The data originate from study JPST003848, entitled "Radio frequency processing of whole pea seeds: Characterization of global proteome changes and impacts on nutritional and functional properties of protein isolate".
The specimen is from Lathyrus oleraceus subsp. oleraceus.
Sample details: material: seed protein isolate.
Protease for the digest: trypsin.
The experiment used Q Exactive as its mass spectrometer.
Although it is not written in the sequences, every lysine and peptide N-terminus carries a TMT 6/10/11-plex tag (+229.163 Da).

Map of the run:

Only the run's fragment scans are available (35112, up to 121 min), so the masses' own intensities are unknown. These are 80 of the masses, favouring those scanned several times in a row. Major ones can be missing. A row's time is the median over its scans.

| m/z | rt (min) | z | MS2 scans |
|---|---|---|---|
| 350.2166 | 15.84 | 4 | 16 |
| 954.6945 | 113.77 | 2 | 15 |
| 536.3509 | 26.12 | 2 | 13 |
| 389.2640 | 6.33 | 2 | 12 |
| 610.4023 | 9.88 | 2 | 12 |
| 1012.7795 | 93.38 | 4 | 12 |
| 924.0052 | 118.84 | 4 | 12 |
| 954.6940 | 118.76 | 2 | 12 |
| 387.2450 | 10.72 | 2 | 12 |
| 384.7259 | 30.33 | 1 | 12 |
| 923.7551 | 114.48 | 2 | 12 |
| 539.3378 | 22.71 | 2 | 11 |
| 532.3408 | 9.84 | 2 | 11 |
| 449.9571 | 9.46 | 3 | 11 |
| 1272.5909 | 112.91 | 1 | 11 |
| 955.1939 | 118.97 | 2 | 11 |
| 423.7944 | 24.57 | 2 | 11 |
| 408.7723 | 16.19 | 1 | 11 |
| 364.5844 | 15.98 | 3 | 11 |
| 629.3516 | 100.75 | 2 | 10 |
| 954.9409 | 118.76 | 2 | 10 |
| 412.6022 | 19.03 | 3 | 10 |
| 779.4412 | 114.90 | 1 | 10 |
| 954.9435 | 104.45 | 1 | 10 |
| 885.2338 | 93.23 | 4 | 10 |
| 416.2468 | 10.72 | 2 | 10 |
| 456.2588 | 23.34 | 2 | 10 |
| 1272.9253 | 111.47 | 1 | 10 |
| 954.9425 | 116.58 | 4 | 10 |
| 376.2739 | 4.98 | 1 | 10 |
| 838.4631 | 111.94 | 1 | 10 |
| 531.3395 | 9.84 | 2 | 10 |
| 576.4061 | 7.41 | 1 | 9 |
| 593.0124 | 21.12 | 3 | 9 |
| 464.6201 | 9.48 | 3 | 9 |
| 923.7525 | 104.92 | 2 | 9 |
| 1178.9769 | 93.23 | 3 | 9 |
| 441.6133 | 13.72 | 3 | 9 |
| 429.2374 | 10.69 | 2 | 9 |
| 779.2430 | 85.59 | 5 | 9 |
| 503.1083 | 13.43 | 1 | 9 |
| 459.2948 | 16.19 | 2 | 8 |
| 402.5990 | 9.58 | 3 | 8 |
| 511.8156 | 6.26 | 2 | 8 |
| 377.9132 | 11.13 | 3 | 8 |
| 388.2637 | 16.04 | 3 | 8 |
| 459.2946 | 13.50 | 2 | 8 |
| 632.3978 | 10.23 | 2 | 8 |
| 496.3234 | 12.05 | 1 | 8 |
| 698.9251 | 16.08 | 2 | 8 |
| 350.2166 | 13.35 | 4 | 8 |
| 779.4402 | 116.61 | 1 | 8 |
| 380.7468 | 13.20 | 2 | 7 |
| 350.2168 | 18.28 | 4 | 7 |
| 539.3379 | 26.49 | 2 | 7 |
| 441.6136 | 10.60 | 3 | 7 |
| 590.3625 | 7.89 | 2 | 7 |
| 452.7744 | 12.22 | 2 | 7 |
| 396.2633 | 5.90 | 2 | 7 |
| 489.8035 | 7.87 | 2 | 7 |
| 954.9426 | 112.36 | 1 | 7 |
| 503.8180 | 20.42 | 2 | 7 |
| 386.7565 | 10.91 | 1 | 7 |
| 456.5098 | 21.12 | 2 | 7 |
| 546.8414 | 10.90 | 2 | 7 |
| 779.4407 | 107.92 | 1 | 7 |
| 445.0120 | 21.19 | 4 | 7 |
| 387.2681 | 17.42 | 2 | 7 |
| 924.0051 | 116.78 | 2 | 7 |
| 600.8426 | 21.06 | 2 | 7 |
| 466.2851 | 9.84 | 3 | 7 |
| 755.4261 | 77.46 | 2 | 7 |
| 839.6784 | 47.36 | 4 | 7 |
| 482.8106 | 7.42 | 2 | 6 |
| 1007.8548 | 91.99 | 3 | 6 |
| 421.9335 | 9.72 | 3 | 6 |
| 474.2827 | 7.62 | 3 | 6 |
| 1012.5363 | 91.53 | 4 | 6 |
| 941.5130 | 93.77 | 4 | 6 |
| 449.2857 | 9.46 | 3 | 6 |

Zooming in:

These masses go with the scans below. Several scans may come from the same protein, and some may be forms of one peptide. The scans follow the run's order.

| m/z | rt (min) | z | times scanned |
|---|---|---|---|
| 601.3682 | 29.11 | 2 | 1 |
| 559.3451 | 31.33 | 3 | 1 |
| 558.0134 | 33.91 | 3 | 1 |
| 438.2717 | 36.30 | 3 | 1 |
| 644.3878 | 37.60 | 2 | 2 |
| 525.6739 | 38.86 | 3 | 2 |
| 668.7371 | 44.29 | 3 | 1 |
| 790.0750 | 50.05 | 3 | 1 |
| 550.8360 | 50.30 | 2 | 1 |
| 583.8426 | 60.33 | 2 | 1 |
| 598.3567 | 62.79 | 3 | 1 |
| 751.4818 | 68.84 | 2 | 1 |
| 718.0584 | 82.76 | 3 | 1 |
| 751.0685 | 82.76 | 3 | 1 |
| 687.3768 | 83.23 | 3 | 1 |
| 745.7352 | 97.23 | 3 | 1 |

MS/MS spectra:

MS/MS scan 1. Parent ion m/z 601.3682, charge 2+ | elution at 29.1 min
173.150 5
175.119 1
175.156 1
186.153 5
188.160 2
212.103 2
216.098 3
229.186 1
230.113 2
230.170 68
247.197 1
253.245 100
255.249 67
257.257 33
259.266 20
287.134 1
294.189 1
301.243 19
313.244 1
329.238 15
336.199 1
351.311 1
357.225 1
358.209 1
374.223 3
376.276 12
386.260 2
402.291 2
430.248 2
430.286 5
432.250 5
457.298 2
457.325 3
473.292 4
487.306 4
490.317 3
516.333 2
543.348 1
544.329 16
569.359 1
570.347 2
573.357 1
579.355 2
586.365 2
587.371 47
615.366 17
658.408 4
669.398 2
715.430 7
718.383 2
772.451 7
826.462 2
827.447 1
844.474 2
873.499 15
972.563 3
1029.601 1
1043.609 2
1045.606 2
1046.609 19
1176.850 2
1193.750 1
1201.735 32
Rank 1: VTGGAPNK
Estimated confidence: almost certain, 99%
From: 60S ribosomal protein L35 (KIW84_066393, A0A9D4WFN0)
Matched peaks: 376.276 -> y1 +K, 490.317 -> y2 +N, 587.371 -> y3 +P, 658.408 -> y4 +A, 715.430 -> y5 +G, 772.451 -> y6 +G, 873.499 -> y7 +T, 329.238 -> b1 +V, 430.286 -> b2 +T, 487.306 -> b3 +G, 544.329 -> b4 +G, 615.366 -> b5 +A, 826.462 -> b7 +PN, 473.292 -> y2-NH3, 569.359 -> y3-H2O, 570.347 -> y3-NH3, 301.243 -> a1, 402.291 -> a2, 516.333 -> a4, 1201.735 -> prec, 216.098 -> int(TGG), 287.134 -> int(TGGA), 230.170 -> whole tag

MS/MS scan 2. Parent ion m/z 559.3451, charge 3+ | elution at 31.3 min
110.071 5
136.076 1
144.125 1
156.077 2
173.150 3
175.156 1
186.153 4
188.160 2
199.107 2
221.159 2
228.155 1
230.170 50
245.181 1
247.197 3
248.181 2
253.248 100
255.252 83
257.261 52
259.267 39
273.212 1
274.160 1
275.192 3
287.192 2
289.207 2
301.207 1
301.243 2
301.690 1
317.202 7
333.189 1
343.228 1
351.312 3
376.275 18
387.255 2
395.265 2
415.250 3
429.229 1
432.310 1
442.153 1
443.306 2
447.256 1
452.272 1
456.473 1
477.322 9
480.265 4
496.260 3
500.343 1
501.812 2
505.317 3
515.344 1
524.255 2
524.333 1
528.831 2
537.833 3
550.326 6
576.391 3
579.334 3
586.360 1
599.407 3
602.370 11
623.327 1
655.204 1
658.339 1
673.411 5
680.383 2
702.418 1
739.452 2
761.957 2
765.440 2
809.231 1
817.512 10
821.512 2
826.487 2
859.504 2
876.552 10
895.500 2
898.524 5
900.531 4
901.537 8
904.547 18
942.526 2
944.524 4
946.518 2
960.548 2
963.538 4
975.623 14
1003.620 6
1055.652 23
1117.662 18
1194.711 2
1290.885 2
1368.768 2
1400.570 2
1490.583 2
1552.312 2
Rank 1: KTESVAPEK
Estimated confidence: highly likely, 90%
From: AAA+ ATPase domain-containing protein (KIW84_070795, A0A9D4VH48)
Matched peaks: 376.275 -> y1 +K, 505.317 -> y2 +E, 602.370 -> y3 +P, 301.690 -> y3++, 673.411 -> y4 +A, 859.504 -> y6 +SV, 817.512 -> b3 +KTE, 904.547 -> b4 +S, 1003.620 -> b5 +V, 537.833 -> b6++ +A, 586.360 -> b7++ +P, 528.831 -> b6-H2O++, 876.552 -> a4, 975.623 -> a5, 230.170 -> whole tag

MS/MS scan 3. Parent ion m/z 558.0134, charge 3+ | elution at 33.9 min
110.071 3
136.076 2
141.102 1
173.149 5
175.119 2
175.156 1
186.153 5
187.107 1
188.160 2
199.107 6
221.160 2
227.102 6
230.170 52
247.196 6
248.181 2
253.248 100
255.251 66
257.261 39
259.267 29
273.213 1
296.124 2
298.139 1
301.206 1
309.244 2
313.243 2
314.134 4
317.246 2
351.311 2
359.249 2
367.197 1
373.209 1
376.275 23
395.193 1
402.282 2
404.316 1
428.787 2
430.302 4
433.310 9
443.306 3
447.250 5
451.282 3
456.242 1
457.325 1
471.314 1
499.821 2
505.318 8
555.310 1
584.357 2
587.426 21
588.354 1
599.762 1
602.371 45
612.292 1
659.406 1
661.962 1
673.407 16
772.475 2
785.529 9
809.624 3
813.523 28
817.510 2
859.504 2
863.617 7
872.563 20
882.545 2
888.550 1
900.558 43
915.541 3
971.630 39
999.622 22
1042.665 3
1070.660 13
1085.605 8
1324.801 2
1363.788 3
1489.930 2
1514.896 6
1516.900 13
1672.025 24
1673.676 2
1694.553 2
Rank 1: KPESVAPEK
Estimated confidence: almost certain, 99%
From: AAA+ ATPase domain-containing protein (KIW84_070795, A0A9D4VH48)
Matched peaks: 376.275 -> y1 +K, 505.318 -> y2 +E, 602.371 -> y3 +P, 673.407 -> y4 +A, 772.475 -> y5 +V, 859.504 -> y6 +S, 1085.605 -> y8 +PE, 587.426 -> b1 +K, 813.523 -> b3 +PE, 900.558 -> b4 +S, 999.622 -> b5 +V, 1070.660 -> b6 +A, 584.357 -> b7++ +P, 359.249 -> y1-NH3, 882.545 -> b4-H2O, 785.529 -> a3, 872.563 -> a4, 971.630 -> a5, 1042.665 -> a6, 1672.025 -> prec, 296.124 -> int(PES-H2O), 298.139 -> int(APE), 314.134 -> int(PES), 230.170 -> whole tag

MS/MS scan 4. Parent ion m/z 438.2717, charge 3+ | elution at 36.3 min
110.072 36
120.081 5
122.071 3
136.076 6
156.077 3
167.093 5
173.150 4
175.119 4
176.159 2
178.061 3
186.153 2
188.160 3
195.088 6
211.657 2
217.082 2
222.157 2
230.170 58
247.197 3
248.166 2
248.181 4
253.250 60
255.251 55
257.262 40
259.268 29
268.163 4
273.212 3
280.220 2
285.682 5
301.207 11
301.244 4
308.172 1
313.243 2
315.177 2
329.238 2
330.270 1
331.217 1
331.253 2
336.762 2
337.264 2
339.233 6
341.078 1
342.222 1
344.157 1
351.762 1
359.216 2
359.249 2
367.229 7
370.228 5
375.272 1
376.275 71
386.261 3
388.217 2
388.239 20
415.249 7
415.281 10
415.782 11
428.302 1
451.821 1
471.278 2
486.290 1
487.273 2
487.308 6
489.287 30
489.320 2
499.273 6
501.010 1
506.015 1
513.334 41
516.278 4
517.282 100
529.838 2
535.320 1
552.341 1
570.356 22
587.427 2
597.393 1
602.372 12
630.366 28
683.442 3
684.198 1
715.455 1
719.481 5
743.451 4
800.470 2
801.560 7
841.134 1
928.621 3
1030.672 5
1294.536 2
Rank 1: ASEILGHK
Estimated confidence: almost certain, 99%
From: fumarate hydratase (KIW84_064469, A0A9D4WBS9)
Matched peaks: 376.275 -> y1 +K, 513.334 -> y2 +H, 570.356 -> y3 +G, 285.682 -> y3++, 683.442 -> y4 +L, 342.222 -> y4++, 301.207 -> b1 +A, 388.239 -> b2 +S, 517.282 -> b3 +E, 630.366 -> b4 +I, 743.451 -> b5 +L, 800.470 -> b6 +G, 359.249 -> y1-NH3, 552.341 -> y3-H2O, 370.228 -> b2-H2O, 499.273 -> b3-H2O, 273.212 -> a1, 489.287 -> a3, 602.372 -> a4, 715.455 -> a5, 167.093 -> int(GH-CO), 195.088 -> int(GH), 217.082 -> int(SE), 308.172 -> int(LGH), 110.072 -> immonium H, 230.170 -> whole tag

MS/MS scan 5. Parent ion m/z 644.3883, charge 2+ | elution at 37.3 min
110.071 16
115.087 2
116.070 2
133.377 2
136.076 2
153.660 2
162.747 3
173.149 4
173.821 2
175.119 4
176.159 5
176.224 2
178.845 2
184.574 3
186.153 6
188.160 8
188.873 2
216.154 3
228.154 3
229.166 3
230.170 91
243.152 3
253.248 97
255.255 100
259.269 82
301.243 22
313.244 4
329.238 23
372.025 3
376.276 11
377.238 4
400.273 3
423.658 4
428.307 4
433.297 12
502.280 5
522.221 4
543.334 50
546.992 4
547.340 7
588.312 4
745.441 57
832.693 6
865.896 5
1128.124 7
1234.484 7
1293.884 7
Rank 1: VVDPTNGK
Estimated confidence: more likely than not, 80%
From: Histone deacetylase hdt1 (KIW84_074497, A0A9D4VRF6), if the peptide is right
Matched peaks: 376.276 -> y1 +K, 433.297 -> y2 +G, 547.340 -> y3 +N, 745.441 -> y5 +PT, 329.238 -> b1 +V, 428.307 -> b2 +V, 543.334 -> b3 +D, 301.243 -> a1, 230.170 -> whole tag

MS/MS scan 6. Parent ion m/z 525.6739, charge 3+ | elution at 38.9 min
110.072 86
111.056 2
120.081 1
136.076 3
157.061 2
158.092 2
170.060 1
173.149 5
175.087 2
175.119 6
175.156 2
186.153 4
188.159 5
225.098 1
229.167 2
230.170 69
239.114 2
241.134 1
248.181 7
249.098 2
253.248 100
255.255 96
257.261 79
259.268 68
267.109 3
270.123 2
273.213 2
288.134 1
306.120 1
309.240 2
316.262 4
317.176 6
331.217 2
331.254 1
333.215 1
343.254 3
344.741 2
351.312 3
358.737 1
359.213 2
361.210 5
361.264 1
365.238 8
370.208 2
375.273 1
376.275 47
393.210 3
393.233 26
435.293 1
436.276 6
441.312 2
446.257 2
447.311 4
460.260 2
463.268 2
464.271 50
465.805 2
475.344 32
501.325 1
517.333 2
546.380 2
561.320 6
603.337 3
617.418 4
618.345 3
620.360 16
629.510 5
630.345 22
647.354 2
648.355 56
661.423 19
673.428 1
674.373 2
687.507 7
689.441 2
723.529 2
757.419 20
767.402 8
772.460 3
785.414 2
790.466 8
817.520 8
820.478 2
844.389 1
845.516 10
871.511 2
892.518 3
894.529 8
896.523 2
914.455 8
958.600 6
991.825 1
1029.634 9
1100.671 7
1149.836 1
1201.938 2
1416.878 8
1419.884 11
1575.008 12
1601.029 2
Rank 1: EKELAAVK
Estimated confidence: highly likely, 90%
From: Nascent polypeptide-associated complex subunit alpha-like UBA domain-containing protein (KIW84_014436, A0A9D5GZB1)
Matched peaks: 376.275 -> y1 +K, 475.344 -> y2 +V, 546.380 -> y3 +A, 617.418 -> y4 +A, 359.213 -> b1 +E, 358.737 -> b2++ +K, 845.516 -> b3 +E, 958.600 -> b4 +L, 1029.634 -> b5 +A, 1100.671 -> b6 +A, 331.217 -> a1, 817.520 -> a3, 1575.008 -> prec, 230.170 -> whole tag
Probable co-eluting peptide: YAPSHEWVK/3 at m/z 525.63, with 464.271 -> b2, 561.320 -> b3, 648.355 -> b4, 661.423 -> y3, 785.414 -> b5, 790.466 -> y4, 914.455 -> b6

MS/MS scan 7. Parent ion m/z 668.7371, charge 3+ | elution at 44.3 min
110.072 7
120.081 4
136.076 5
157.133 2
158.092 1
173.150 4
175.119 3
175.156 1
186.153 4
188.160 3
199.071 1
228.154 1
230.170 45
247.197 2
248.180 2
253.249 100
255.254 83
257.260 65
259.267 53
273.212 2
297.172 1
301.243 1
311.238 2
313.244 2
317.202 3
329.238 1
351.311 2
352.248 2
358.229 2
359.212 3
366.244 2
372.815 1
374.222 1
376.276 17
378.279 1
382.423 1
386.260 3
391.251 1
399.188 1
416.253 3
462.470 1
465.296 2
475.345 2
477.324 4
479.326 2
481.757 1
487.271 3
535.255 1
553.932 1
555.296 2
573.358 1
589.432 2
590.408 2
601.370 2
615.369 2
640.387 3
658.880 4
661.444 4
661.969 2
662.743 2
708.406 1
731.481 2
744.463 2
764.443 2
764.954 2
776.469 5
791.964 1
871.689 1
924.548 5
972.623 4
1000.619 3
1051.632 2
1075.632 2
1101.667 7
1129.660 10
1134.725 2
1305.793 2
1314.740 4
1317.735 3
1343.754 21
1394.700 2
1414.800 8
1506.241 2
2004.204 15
Rank 1: SGKPTAEVDALTK
Estimated confidence: almost certain, 99%
From: Histone deacetylase hdt1 (KIW84_074497, A0A9D4VRF6)
Matched peaks: 376.276 -> y1 +K, 477.324 -> y2 +T, 590.408 -> y3 +L, 661.444 -> y4 +A, 776.469 -> y5 +D, 317.202 -> b1 +S, 374.222 -> b2 +G, 731.481 -> b3 +K, 366.244 -> b3++, 465.296 -> b5++ +PT, 1000.619 -> b6 +A, 1129.660 -> b7 +E, 1343.754 -> b9 +VD, 1414.800 -> b10 +A, 764.443 -> b11++ +L, 972.623 -> a6, 1101.667 -> a7, 2004.204 -> prec, 230.170 -> whole tag

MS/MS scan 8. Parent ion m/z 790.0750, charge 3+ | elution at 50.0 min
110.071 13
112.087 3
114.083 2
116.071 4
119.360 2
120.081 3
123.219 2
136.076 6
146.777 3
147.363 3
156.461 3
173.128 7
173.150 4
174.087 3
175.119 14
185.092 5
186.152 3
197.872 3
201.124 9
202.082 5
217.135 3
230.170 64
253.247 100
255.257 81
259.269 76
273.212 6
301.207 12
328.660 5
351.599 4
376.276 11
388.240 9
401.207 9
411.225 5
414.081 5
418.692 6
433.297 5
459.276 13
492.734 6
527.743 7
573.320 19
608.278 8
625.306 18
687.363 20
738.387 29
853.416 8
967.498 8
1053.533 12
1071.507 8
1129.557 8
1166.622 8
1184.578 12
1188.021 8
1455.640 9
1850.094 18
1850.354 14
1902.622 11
Rank 1: ASANNNSNSLLSLDLPSHER
Estimated confidence: almost certain, 99%
From: Uncharacterized protein (KIW84_057455, A0A9D4X3C7)
Matched peaks: 175.119 -> y1 +R, 625.306 -> y5, 738.387 -> y6 +L, 853.416 -> y7 +D, 1053.533 -> y9 +SL, 1166.622 -> y10 +L, 301.207 -> b1 +A, 388.240 -> b2 +S, 459.276 -> b3 +A, 573.320 -> b4 +N, 687.363 -> b5 +N, 608.278 -> y5-NH3, 1071.507 -> b9-H2O, 1184.578 -> b10-H2O, 273.212 -> a1, 110.071 -> immonium H, 112.087 -> immonium R-NH3, 230.170 -> whole tag

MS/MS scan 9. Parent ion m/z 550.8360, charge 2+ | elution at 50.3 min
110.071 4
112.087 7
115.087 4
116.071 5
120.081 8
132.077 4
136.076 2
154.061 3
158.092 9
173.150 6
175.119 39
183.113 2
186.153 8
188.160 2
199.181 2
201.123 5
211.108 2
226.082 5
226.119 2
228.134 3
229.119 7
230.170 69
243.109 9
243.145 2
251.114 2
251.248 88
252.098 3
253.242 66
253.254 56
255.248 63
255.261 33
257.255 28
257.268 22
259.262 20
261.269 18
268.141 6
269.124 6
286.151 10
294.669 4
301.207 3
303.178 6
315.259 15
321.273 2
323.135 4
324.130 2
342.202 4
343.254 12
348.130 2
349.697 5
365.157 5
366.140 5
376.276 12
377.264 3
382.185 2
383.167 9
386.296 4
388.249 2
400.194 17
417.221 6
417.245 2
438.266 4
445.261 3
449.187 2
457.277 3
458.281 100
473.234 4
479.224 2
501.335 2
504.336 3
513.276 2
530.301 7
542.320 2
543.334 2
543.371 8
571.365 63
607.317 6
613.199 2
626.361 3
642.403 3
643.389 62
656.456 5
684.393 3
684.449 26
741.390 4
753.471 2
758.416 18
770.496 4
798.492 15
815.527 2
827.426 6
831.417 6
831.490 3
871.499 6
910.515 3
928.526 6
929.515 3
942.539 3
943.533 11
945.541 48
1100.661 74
Rank 1: IDLLNQR
Estimated confidence: almost certain, 99%
From: Endoplasmic reticulum transmembrane protein (KIW84_070297, A0A9D4VGC5)
Matched peaks: 175.119 -> y1 +R, 303.178 -> y2 +Q, 417.221 -> y3 +N, 530.301 -> y4 +L, 643.389 -> y5 +L, 758.416 -> y6 +D, 343.254 -> b1 +I, 458.281 -> b2 +D, 571.365 -> b3 +L, 684.449 -> b4 +L, 798.492 -> b5 +N, 158.092 -> y1-NH3, 286.151 -> y2-NH3, 400.194 -> y3-NH3, 513.276 -> y4-NH3, 626.361 -> y5-NH3, 741.390 -> y6-NH3, 315.259 -> a1, 543.371 -> a3, 656.456 -> a4, 770.496 -> a5, 542.320 -> prec-NH3++, 1100.661 -> prec, 342.202 -> int(DLL), 112.087 -> immonium R-NH3, 230.170 -> whole tag

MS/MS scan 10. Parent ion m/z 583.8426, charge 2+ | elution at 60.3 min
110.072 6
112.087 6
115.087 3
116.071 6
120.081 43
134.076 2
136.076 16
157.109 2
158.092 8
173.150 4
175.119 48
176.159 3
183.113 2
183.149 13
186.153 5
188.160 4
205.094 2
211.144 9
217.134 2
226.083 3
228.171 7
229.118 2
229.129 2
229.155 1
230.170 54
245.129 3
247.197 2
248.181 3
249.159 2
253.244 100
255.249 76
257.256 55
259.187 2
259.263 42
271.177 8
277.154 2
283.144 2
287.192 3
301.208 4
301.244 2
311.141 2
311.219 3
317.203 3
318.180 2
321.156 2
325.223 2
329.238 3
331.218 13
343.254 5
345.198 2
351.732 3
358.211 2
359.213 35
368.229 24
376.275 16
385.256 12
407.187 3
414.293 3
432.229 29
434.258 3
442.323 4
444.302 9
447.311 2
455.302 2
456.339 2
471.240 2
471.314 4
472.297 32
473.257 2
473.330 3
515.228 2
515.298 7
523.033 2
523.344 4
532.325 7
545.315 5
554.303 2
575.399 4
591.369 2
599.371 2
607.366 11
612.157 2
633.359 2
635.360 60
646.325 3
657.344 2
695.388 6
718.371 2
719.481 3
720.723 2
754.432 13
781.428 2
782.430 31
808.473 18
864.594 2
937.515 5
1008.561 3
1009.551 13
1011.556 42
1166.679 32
Rank 1: EIYFPLR
Estimated confidence: almost certain, 98%
From: a variant or close relative of 60S ribosomal protein L35 (KIW84_066393, A0A9D4WFN0)
Matched peaks: 175.119 -> y1 +R, 385.256 -> y3 +PL, 532.325 -> y4 +F, 695.388 -> y5 +Y, 808.473 -> y6 +I, 359.213 -> b1 +E, 472.297 -> b2 +I, 635.360 -> b3 +Y, 782.430 -> b4 +F, 157.109 -> y1-H2O, 158.092 -> y1-NH3, 271.177 -> y2-NH3, 368.229 -> y3-NH3, 515.298 -> y4-NH3, 331.218 -> a1, 444.302 -> a2, 607.366 -> a3, 754.432 -> a4, 1166.679 -> prec, 358.211 -> int(FPL), 112.087 -> immonium R-NH3, 120.081 -> immonium F, 136.076 -> immonium Y, 230.170 -> whole tag

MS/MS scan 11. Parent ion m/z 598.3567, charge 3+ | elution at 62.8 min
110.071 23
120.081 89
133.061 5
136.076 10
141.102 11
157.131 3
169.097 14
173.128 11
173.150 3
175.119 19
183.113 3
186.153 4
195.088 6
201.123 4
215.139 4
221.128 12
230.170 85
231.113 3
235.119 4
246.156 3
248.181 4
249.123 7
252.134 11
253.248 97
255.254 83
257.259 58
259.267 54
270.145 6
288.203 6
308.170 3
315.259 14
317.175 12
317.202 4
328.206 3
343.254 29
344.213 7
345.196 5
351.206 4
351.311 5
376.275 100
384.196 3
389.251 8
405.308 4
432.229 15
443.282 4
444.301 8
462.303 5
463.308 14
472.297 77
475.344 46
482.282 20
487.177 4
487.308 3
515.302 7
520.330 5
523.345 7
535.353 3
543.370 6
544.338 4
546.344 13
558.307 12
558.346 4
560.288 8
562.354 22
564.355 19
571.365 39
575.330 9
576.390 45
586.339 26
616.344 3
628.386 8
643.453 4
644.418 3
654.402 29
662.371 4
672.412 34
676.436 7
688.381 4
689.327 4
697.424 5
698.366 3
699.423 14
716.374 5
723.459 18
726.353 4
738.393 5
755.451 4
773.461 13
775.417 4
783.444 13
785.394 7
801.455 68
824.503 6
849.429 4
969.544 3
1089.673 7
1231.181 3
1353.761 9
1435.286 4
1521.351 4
Rank 1: IEVTEPATFTVK
Estimated confidence: almost certain, 99%
From: a variant or close relative of Single-stranded DNA binding protein Ssb-like OB fold domain-containing protein (KIW84_043703, A0A9D4XED1)
Matched peaks: 376.275 -> y1 +K, 475.344 -> y2 +V, 576.390 -> y3 +T, 723.459 -> y4 +F, 824.503 -> y5 +T, 343.254 -> b1 +I, 472.297 -> b2 +E, 571.365 -> b3 +V, 672.412 -> b4 +T, 801.455 -> b5 +E, 969.544 -> b7 +PA, 654.402 -> b4-H2O, 783.444 -> b5-H2O, 315.259 -> a1, 444.301 -> a2, 543.370 -> a3, 644.418 -> a4, 773.461 -> a5, 252.134 -> int(PAT-H2O), 270.145 -> int(PAT), 120.081 -> immonium F, 230.170 -> whole tag

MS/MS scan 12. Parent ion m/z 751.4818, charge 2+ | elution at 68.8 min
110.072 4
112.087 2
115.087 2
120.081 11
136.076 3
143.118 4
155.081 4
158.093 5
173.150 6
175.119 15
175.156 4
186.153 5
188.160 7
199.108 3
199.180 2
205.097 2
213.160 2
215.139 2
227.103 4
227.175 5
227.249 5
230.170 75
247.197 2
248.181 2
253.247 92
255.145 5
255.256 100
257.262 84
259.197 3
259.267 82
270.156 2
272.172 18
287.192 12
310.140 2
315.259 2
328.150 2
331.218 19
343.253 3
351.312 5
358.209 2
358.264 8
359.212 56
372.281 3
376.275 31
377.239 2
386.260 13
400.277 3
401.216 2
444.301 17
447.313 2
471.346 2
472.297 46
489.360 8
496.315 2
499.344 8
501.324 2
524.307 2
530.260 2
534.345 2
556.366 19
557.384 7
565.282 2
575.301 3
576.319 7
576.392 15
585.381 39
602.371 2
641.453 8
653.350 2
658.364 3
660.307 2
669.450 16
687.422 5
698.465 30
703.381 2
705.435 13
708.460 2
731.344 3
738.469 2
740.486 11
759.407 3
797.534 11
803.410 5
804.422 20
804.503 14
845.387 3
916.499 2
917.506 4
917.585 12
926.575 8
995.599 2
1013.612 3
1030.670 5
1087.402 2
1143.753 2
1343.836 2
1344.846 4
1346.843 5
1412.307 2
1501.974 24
Rank 1: EIILVESLK
Estimated confidence: more likely than not, 75%
Matched peaks: 376.275 -> y1 +K, 489.360 -> y2 +L, 576.392 -> y3 +S, 705.435 -> y4 +E, 804.503 -> y5 +V, 917.585 -> y6 +L, 1030.670 -> y7 +I, 1143.753 -> y8 +I, 359.212 -> b1 +E, 472.297 -> b2 +I, 585.381 -> b3 +I, 698.465 -> b4 +L, 797.534 -> b5 +V, 926.575 -> b6 +E, 1013.612 -> b7 +S, 358.264 -> y1-H2O, 471.346 -> y2-H2O, 687.422 -> y4-H2O, 995.599 -> b7-H2O, 331.218 -> a1, 444.301 -> a2, 557.384 -> a3, 230.170 -> whole tag

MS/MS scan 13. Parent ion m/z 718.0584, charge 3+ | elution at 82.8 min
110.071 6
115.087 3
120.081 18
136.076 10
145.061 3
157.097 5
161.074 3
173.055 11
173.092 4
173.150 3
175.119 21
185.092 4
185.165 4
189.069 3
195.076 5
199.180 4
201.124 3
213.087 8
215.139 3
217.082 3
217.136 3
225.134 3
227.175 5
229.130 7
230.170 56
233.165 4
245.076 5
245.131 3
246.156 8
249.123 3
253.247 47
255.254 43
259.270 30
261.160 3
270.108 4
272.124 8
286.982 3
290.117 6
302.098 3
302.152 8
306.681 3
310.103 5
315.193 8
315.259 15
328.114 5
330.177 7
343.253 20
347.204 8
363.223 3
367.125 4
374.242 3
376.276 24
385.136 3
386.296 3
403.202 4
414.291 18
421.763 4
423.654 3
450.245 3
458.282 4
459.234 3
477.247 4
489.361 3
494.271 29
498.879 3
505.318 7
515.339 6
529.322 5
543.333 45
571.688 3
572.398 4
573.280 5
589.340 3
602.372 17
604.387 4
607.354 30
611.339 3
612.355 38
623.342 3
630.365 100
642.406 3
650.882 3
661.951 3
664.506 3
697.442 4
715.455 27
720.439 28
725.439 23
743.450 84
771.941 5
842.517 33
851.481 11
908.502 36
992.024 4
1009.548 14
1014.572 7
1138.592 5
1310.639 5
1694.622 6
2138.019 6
Rank 1: IAESLVGDETGMIIFTAR
Estimated confidence: almost certain, 99%
From: Single-stranded DNA binding protein Ssb-like OB fold domain-containing protein (KIW84_043703, A0A9D4XED1)
Matched peaks: 175.119 -> y1 +R, 246.156 -> y2 +A, 347.204 -> y3 +T, 494.271 -> y4 +F, 607.354 -> y5 +I, 720.439 -> y6 +I, 851.481 -> y7 +M, 908.502 -> y8 +G, 1009.548 -> y9 +T, 1138.592 -> y10 +E, 1310.639 -> y12 +GD, 343.253 -> b1 +I, 414.291 -> b2 +A, 543.333 -> b3 +E, 630.365 -> b4 +S, 743.450 -> b5 +L, 842.517 -> b6 +V, 1014.572 -> b8 +GD, 229.130 -> y2-NH3, 330.177 -> y3-NH3, 477.247 -> y4-NH3, 589.340 -> y5-H2O, 612.355 -> b4-H2O, 725.439 -> b5-H2O, 315.259 -> a1, 386.296 -> a2, 515.339 -> a3, 602.372 -> a4, 715.455 -> a5, 145.061 -> int(GD-CO), 157.097 -> int(VG), 161.074 -> int(GM-CO), 173.055 -> int(GD), 173.092 -> int(TA), 189.069 -> int(GM), 199.180 -> int(II-CO), 201.124 -> int(SL), 217.082 -> int(ES), 217.136 -> int(MI-CO), 227.175 -> int(II), 233.165 -> int(IF-CO), 245.076 -> int(DE), 245.131 -> int(MI), 249.123 -> int(FT), 261.160 -> int(IF), 272.124 -> int(VGD), 290.117 -> int(TGM), 302.098 -> int(GDE), 302.152 -> int(GMI), 374.242 -> int(IIF), 403.202 -> int(TGMI), 120.081 -> immonium F, 230.170 -> whole tag

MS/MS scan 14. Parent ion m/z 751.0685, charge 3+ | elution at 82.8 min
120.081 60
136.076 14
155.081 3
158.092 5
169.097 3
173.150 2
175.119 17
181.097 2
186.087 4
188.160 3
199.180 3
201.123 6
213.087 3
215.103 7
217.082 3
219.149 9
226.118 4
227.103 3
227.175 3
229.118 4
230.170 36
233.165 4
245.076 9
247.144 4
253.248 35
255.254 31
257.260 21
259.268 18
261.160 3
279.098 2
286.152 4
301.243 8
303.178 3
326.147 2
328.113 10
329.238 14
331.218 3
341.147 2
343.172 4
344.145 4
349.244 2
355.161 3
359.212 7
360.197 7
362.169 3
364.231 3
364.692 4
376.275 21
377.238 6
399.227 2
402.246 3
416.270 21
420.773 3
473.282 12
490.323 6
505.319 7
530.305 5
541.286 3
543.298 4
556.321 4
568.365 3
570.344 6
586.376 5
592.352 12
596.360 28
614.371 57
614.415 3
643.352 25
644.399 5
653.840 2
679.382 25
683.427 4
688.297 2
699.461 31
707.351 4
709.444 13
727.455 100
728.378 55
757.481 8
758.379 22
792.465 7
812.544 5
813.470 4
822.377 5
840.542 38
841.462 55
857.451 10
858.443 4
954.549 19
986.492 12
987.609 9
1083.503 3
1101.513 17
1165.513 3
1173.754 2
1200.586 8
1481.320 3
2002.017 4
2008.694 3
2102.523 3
Rank 1: VSPTIIFVDEVDSM[+15.9949]LGQR
Estimated confidence: almost certain, 99%
From: AAA+ ATPase domain-containing protein (KIW84_070795, A0A9D4VH48)
Matched peaks: 175.119 -> y1 +R, 303.178 -> y2 +Q, 360.197 -> y3 +G, 473.282 -> y4 +L, 707.351 -> y6 +SM[+15.9949], 822.377 -> y7 +D, 1165.513 -> y10 +DEV, 329.238 -> b1 +V, 416.270 -> b2 +S, 614.371 -> b4 +PT, 727.455 -> b5 +I, 840.542 -> b6 +I, 987.609 -> b7 +F, 158.092 -> y1-NH3, 286.152 -> y2-NH3, 343.172 -> y3-NH3, 556.321 -> y5-CH4SO, 643.352 -> y6-CH4SO, 758.379 -> y7-CH4SO, 857.451 -> y8-CH4SO, 986.492 -> y9-CH4SO, 1101.513 -> y10-CH4SO, 1200.586 -> y11-CH4SO, 596.360 -> b4-H2O, 709.444 -> b5-H2O, 301.243 -> a1, 586.376 -> a4, 699.461 -> a5, 812.544 -> a6, 344.145 -> int(VDE), 362.169 -> int(FVD), 120.081 -> immonium F, 230.170 -> whole tag
Probable co-eluting peptide: EPSANLILLDYISSEK/3 at m/z 750.76, with 376.275 -> y1, 505.319 -> y2, 543.298 -> b3, 592.352 -> y3, 679.382 -> y4, 728.378 -> b5, 792.465 -> y5, 841.462 -> b6, 954.549 -> b7

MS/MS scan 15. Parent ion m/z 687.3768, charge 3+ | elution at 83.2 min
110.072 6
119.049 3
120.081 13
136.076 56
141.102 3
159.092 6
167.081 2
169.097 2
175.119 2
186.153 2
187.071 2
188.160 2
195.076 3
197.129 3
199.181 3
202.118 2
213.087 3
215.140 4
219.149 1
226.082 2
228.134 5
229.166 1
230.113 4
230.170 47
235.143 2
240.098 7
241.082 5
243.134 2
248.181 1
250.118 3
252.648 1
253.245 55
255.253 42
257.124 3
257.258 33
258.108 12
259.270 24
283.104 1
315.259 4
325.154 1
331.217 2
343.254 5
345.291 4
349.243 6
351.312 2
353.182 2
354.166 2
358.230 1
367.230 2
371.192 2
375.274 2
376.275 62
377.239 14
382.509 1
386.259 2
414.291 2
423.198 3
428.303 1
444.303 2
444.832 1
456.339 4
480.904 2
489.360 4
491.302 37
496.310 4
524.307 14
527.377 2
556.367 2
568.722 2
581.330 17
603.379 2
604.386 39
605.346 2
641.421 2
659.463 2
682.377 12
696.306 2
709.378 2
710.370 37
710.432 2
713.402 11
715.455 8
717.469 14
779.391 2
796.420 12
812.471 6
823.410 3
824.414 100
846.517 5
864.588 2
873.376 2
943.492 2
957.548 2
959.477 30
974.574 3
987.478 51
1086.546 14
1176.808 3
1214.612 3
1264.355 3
Rank 1: FFGENYVQEIIDK
Estimated confidence: almost certain, 99%
From: Alanine racemase N-terminal domain-containing protein (KIW84_014858, A0A9D5GZT5)
Matched peaks: 376.275 -> y1 +K, 491.302 -> y2 +D, 604.386 -> y3 +I, 717.469 -> y4 +I, 846.517 -> y5 +E, 974.574 -> y6 +Q, 377.239 -> b1 +F, 524.307 -> b2 +F, 581.330 -> b3 +G, 710.370 -> b4 +E, 824.414 -> b5 +N, 987.478 -> b6 +Y, 1086.546 -> b7 +V, 1214.612 -> b8 +Q, 957.548 -> y6-NH3, 349.243 -> a1, 496.310 -> a2, 682.377 -> a4, 796.420 -> a5, 959.477 -> a6, 187.071 -> int(GE), 215.140 -> int(EI-CO), 228.134 -> int(VQ), 230.113 -> int(QE-CO), 240.098 -> int(QE-H2O), 243.134 -> int(EI), 258.108 -> int(QE), 353.182 -> int(QEI-H2O), 371.192 -> int(QEI), 120.081 -> immonium F, 136.076 -> immonium Y, 230.170 -> whole tag

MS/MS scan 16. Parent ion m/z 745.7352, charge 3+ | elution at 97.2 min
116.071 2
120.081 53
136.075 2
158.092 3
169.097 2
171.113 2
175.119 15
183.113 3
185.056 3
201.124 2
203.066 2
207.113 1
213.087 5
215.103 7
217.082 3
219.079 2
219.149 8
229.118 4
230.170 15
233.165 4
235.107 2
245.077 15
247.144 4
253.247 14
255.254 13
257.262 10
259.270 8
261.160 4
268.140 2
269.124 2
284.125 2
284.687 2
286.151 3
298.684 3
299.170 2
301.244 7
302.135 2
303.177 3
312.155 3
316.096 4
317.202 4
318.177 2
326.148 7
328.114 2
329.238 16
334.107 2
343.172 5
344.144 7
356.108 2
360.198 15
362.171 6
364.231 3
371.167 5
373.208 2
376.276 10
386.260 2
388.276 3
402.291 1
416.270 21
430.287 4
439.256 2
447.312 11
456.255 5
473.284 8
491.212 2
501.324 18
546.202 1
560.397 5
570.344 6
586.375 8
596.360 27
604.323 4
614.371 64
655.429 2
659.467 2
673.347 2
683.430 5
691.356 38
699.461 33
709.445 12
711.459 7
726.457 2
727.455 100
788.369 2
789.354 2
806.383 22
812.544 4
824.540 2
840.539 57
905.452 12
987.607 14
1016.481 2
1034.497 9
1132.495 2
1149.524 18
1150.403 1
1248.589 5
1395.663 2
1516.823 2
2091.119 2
Relative to scan 14, the neutral mass is about 16.00 Da lighter. Recurring here: scan 14's b4, b5, b6, b7, y1, y2, y3 and y4. Shifted by that mass: scan 14's y6 to 691.356, y7 to 806.383, y10 to 1149.524.
Rank 1: VSPTIIFVDEVDSMLGQR
Estimated confidence: almost certain, 99%
From: AAA+ ATPase domain-containing protein (KIW84_070795, A0A9D4VH48)
Matched peaks: 175.119 -> y1 +R, 303.177 -> y2 +Q, 360.198 -> y3 +G, 473.284 -> y4 +L, 604.323 -> y5 +M, 691.356 -> y6 +S, 806.383 -> y7 +D, 905.452 -> y8 +V, 1034.497 -> y9 +E, 1149.524 -> y10 +D, 1248.589 -> y11 +V, 1395.663 -> y12 +F, 329.238 -> b1 +V, 416.270 -> b2 +S, 614.371 -> b4 +PT, 727.455 -> b5 +I, 840.539 -> b6 +I, 987.607 -> b7 +F, 158.092 -> y1-NH3, 286.151 -> y2-NH3, 343.172 -> y3-NH3, 456.255 -> y4-NH3, 673.347 -> y6-H2O, 788.369 -> y7-H2O, 789.354 -> y7-NH3, 1016.481 -> y9-H2O, 1132.495 -> y10-NH3, 596.360 -> b4-H2O, 709.445 -> b5-H2O, 301.244 -> a1, 388.276 -> a2, 586.375 -> a4, 699.461 -> a5, 812.544 -> a6, 171.113 -> int(LG), 185.056 -> int(DS-H2O), 201.124 -> int(EV-CO), 203.066 -> int(DS), 215.103 -> int(VD), 217.082 -> int(DE-CO), 219.079 -> int(SM), 219.149 -> int(FV-CO), 229.118 -> int(EV), 233.165 -> int(IF-CO), 245.077 -> int(DE), 247.144 -> int(FV), 261.160 -> int(IF), 284.125 -> int(VDS-H2O), 299.170 -> int(LGQ), 302.135 -> int(VDS), 316.096 -> int(DSM-H2O), 334.107 -> int(DSM), 344.144 -> int(VDE), 362.171 -> int(FVD), 491.212 -> int(FVDE), 120.081 -> immonium F, 230.170 -> whole tag

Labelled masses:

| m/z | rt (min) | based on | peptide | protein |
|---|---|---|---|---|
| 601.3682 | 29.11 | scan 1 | VTGGAPNK | 60S ribosomal protein L35 (A0A9D4WFN0) |
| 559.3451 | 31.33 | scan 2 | KTESVAPEK | AAA+ ATPase domain-containing protein (A0A9D4VH48) |
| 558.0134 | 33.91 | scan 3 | KPESVAPEK | AAA+ ATPase domain-containing protein (A0A9D4VH48) |
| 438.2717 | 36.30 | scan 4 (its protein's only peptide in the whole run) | ASEILGHK | fumarate hydratase (A0A9D4WBS9) (rests on one peptide) |
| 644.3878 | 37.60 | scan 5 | VVDPTNGK (uncertain) | Histone deacetylase hdt1 (A0A9D4VRF6), if the peptide is right |
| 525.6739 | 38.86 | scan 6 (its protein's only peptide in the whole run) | EKELAAVK | Nascent polypeptide-associated complex subunit alpha-like UBA domain-containing protein (A0A9D5GZB1) (rests on one peptide) |
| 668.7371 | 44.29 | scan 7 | SGKPTAEVDALTK | Histone deacetylase hdt1 (A0A9D4VRF6) |
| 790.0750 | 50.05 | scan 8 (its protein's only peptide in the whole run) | ASANNNSNSLLSLDLPSHER | Uncharacterized protein (A0A9D4X3C7) (rests on one peptide) |
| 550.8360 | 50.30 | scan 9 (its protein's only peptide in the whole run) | IDLLNQR | Endoplasmic reticulum transmembrane protein (A0A9D4VGC5) (rests on one peptide) |
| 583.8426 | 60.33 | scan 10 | EIYFPLR | a variant or close relative of 60S ribosomal protein L35 (A0A9D4WFN0) |
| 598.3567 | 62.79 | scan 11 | IEVTEPATFTVK | a variant or close relative of Single-stranded DNA binding protein Ssb-like OB fold domain-containing protein (A0A9D4XED1) |
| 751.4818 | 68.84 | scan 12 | EIILVESLK (uncertain) | - |
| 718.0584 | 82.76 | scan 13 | IAESLVGDETGMIIFTAR | Single-stranded DNA binding protein Ssb-like OB fold domain-containing protein (A0A9D4XED1) |
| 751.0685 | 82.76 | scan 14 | VSPTIIFVDEVDSM[+15.9949]LGQR | AAA+ ATPase domain-containing protein (A0A9D4VH48) |
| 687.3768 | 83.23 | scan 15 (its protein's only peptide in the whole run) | FFGENYVQEIIDK | Alanine racemase N-terminal domain-containing protein (A0A9D5GZT5) (rests on one peptide) |
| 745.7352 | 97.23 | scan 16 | VSPTIIFVDEVDSMLGQR | AAA+ ATPase domain-containing protein (A0A9D4VH48) |

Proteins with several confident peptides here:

- Scans 1 and 10: 2 peptides of 60S ribosomal protein L35 (KIW84_066393, A0A9D4WFN0) or of its close relatives.
- Scans 2, 3, 14 and 16: 3 peptides of AAA+ ATPase domain-containing protein (KIW84_070795, A0A9D4VH48). These scans cover residues 471-479, 490-498 and 642-659 of its 862 residues.
- Scans 11 and 13: 2 peptides of Single-stranded DNA binding protein Ssb-like OB fold domain-containing protein (KIW84_043703, A0A9D4XED1) or of its close relatives.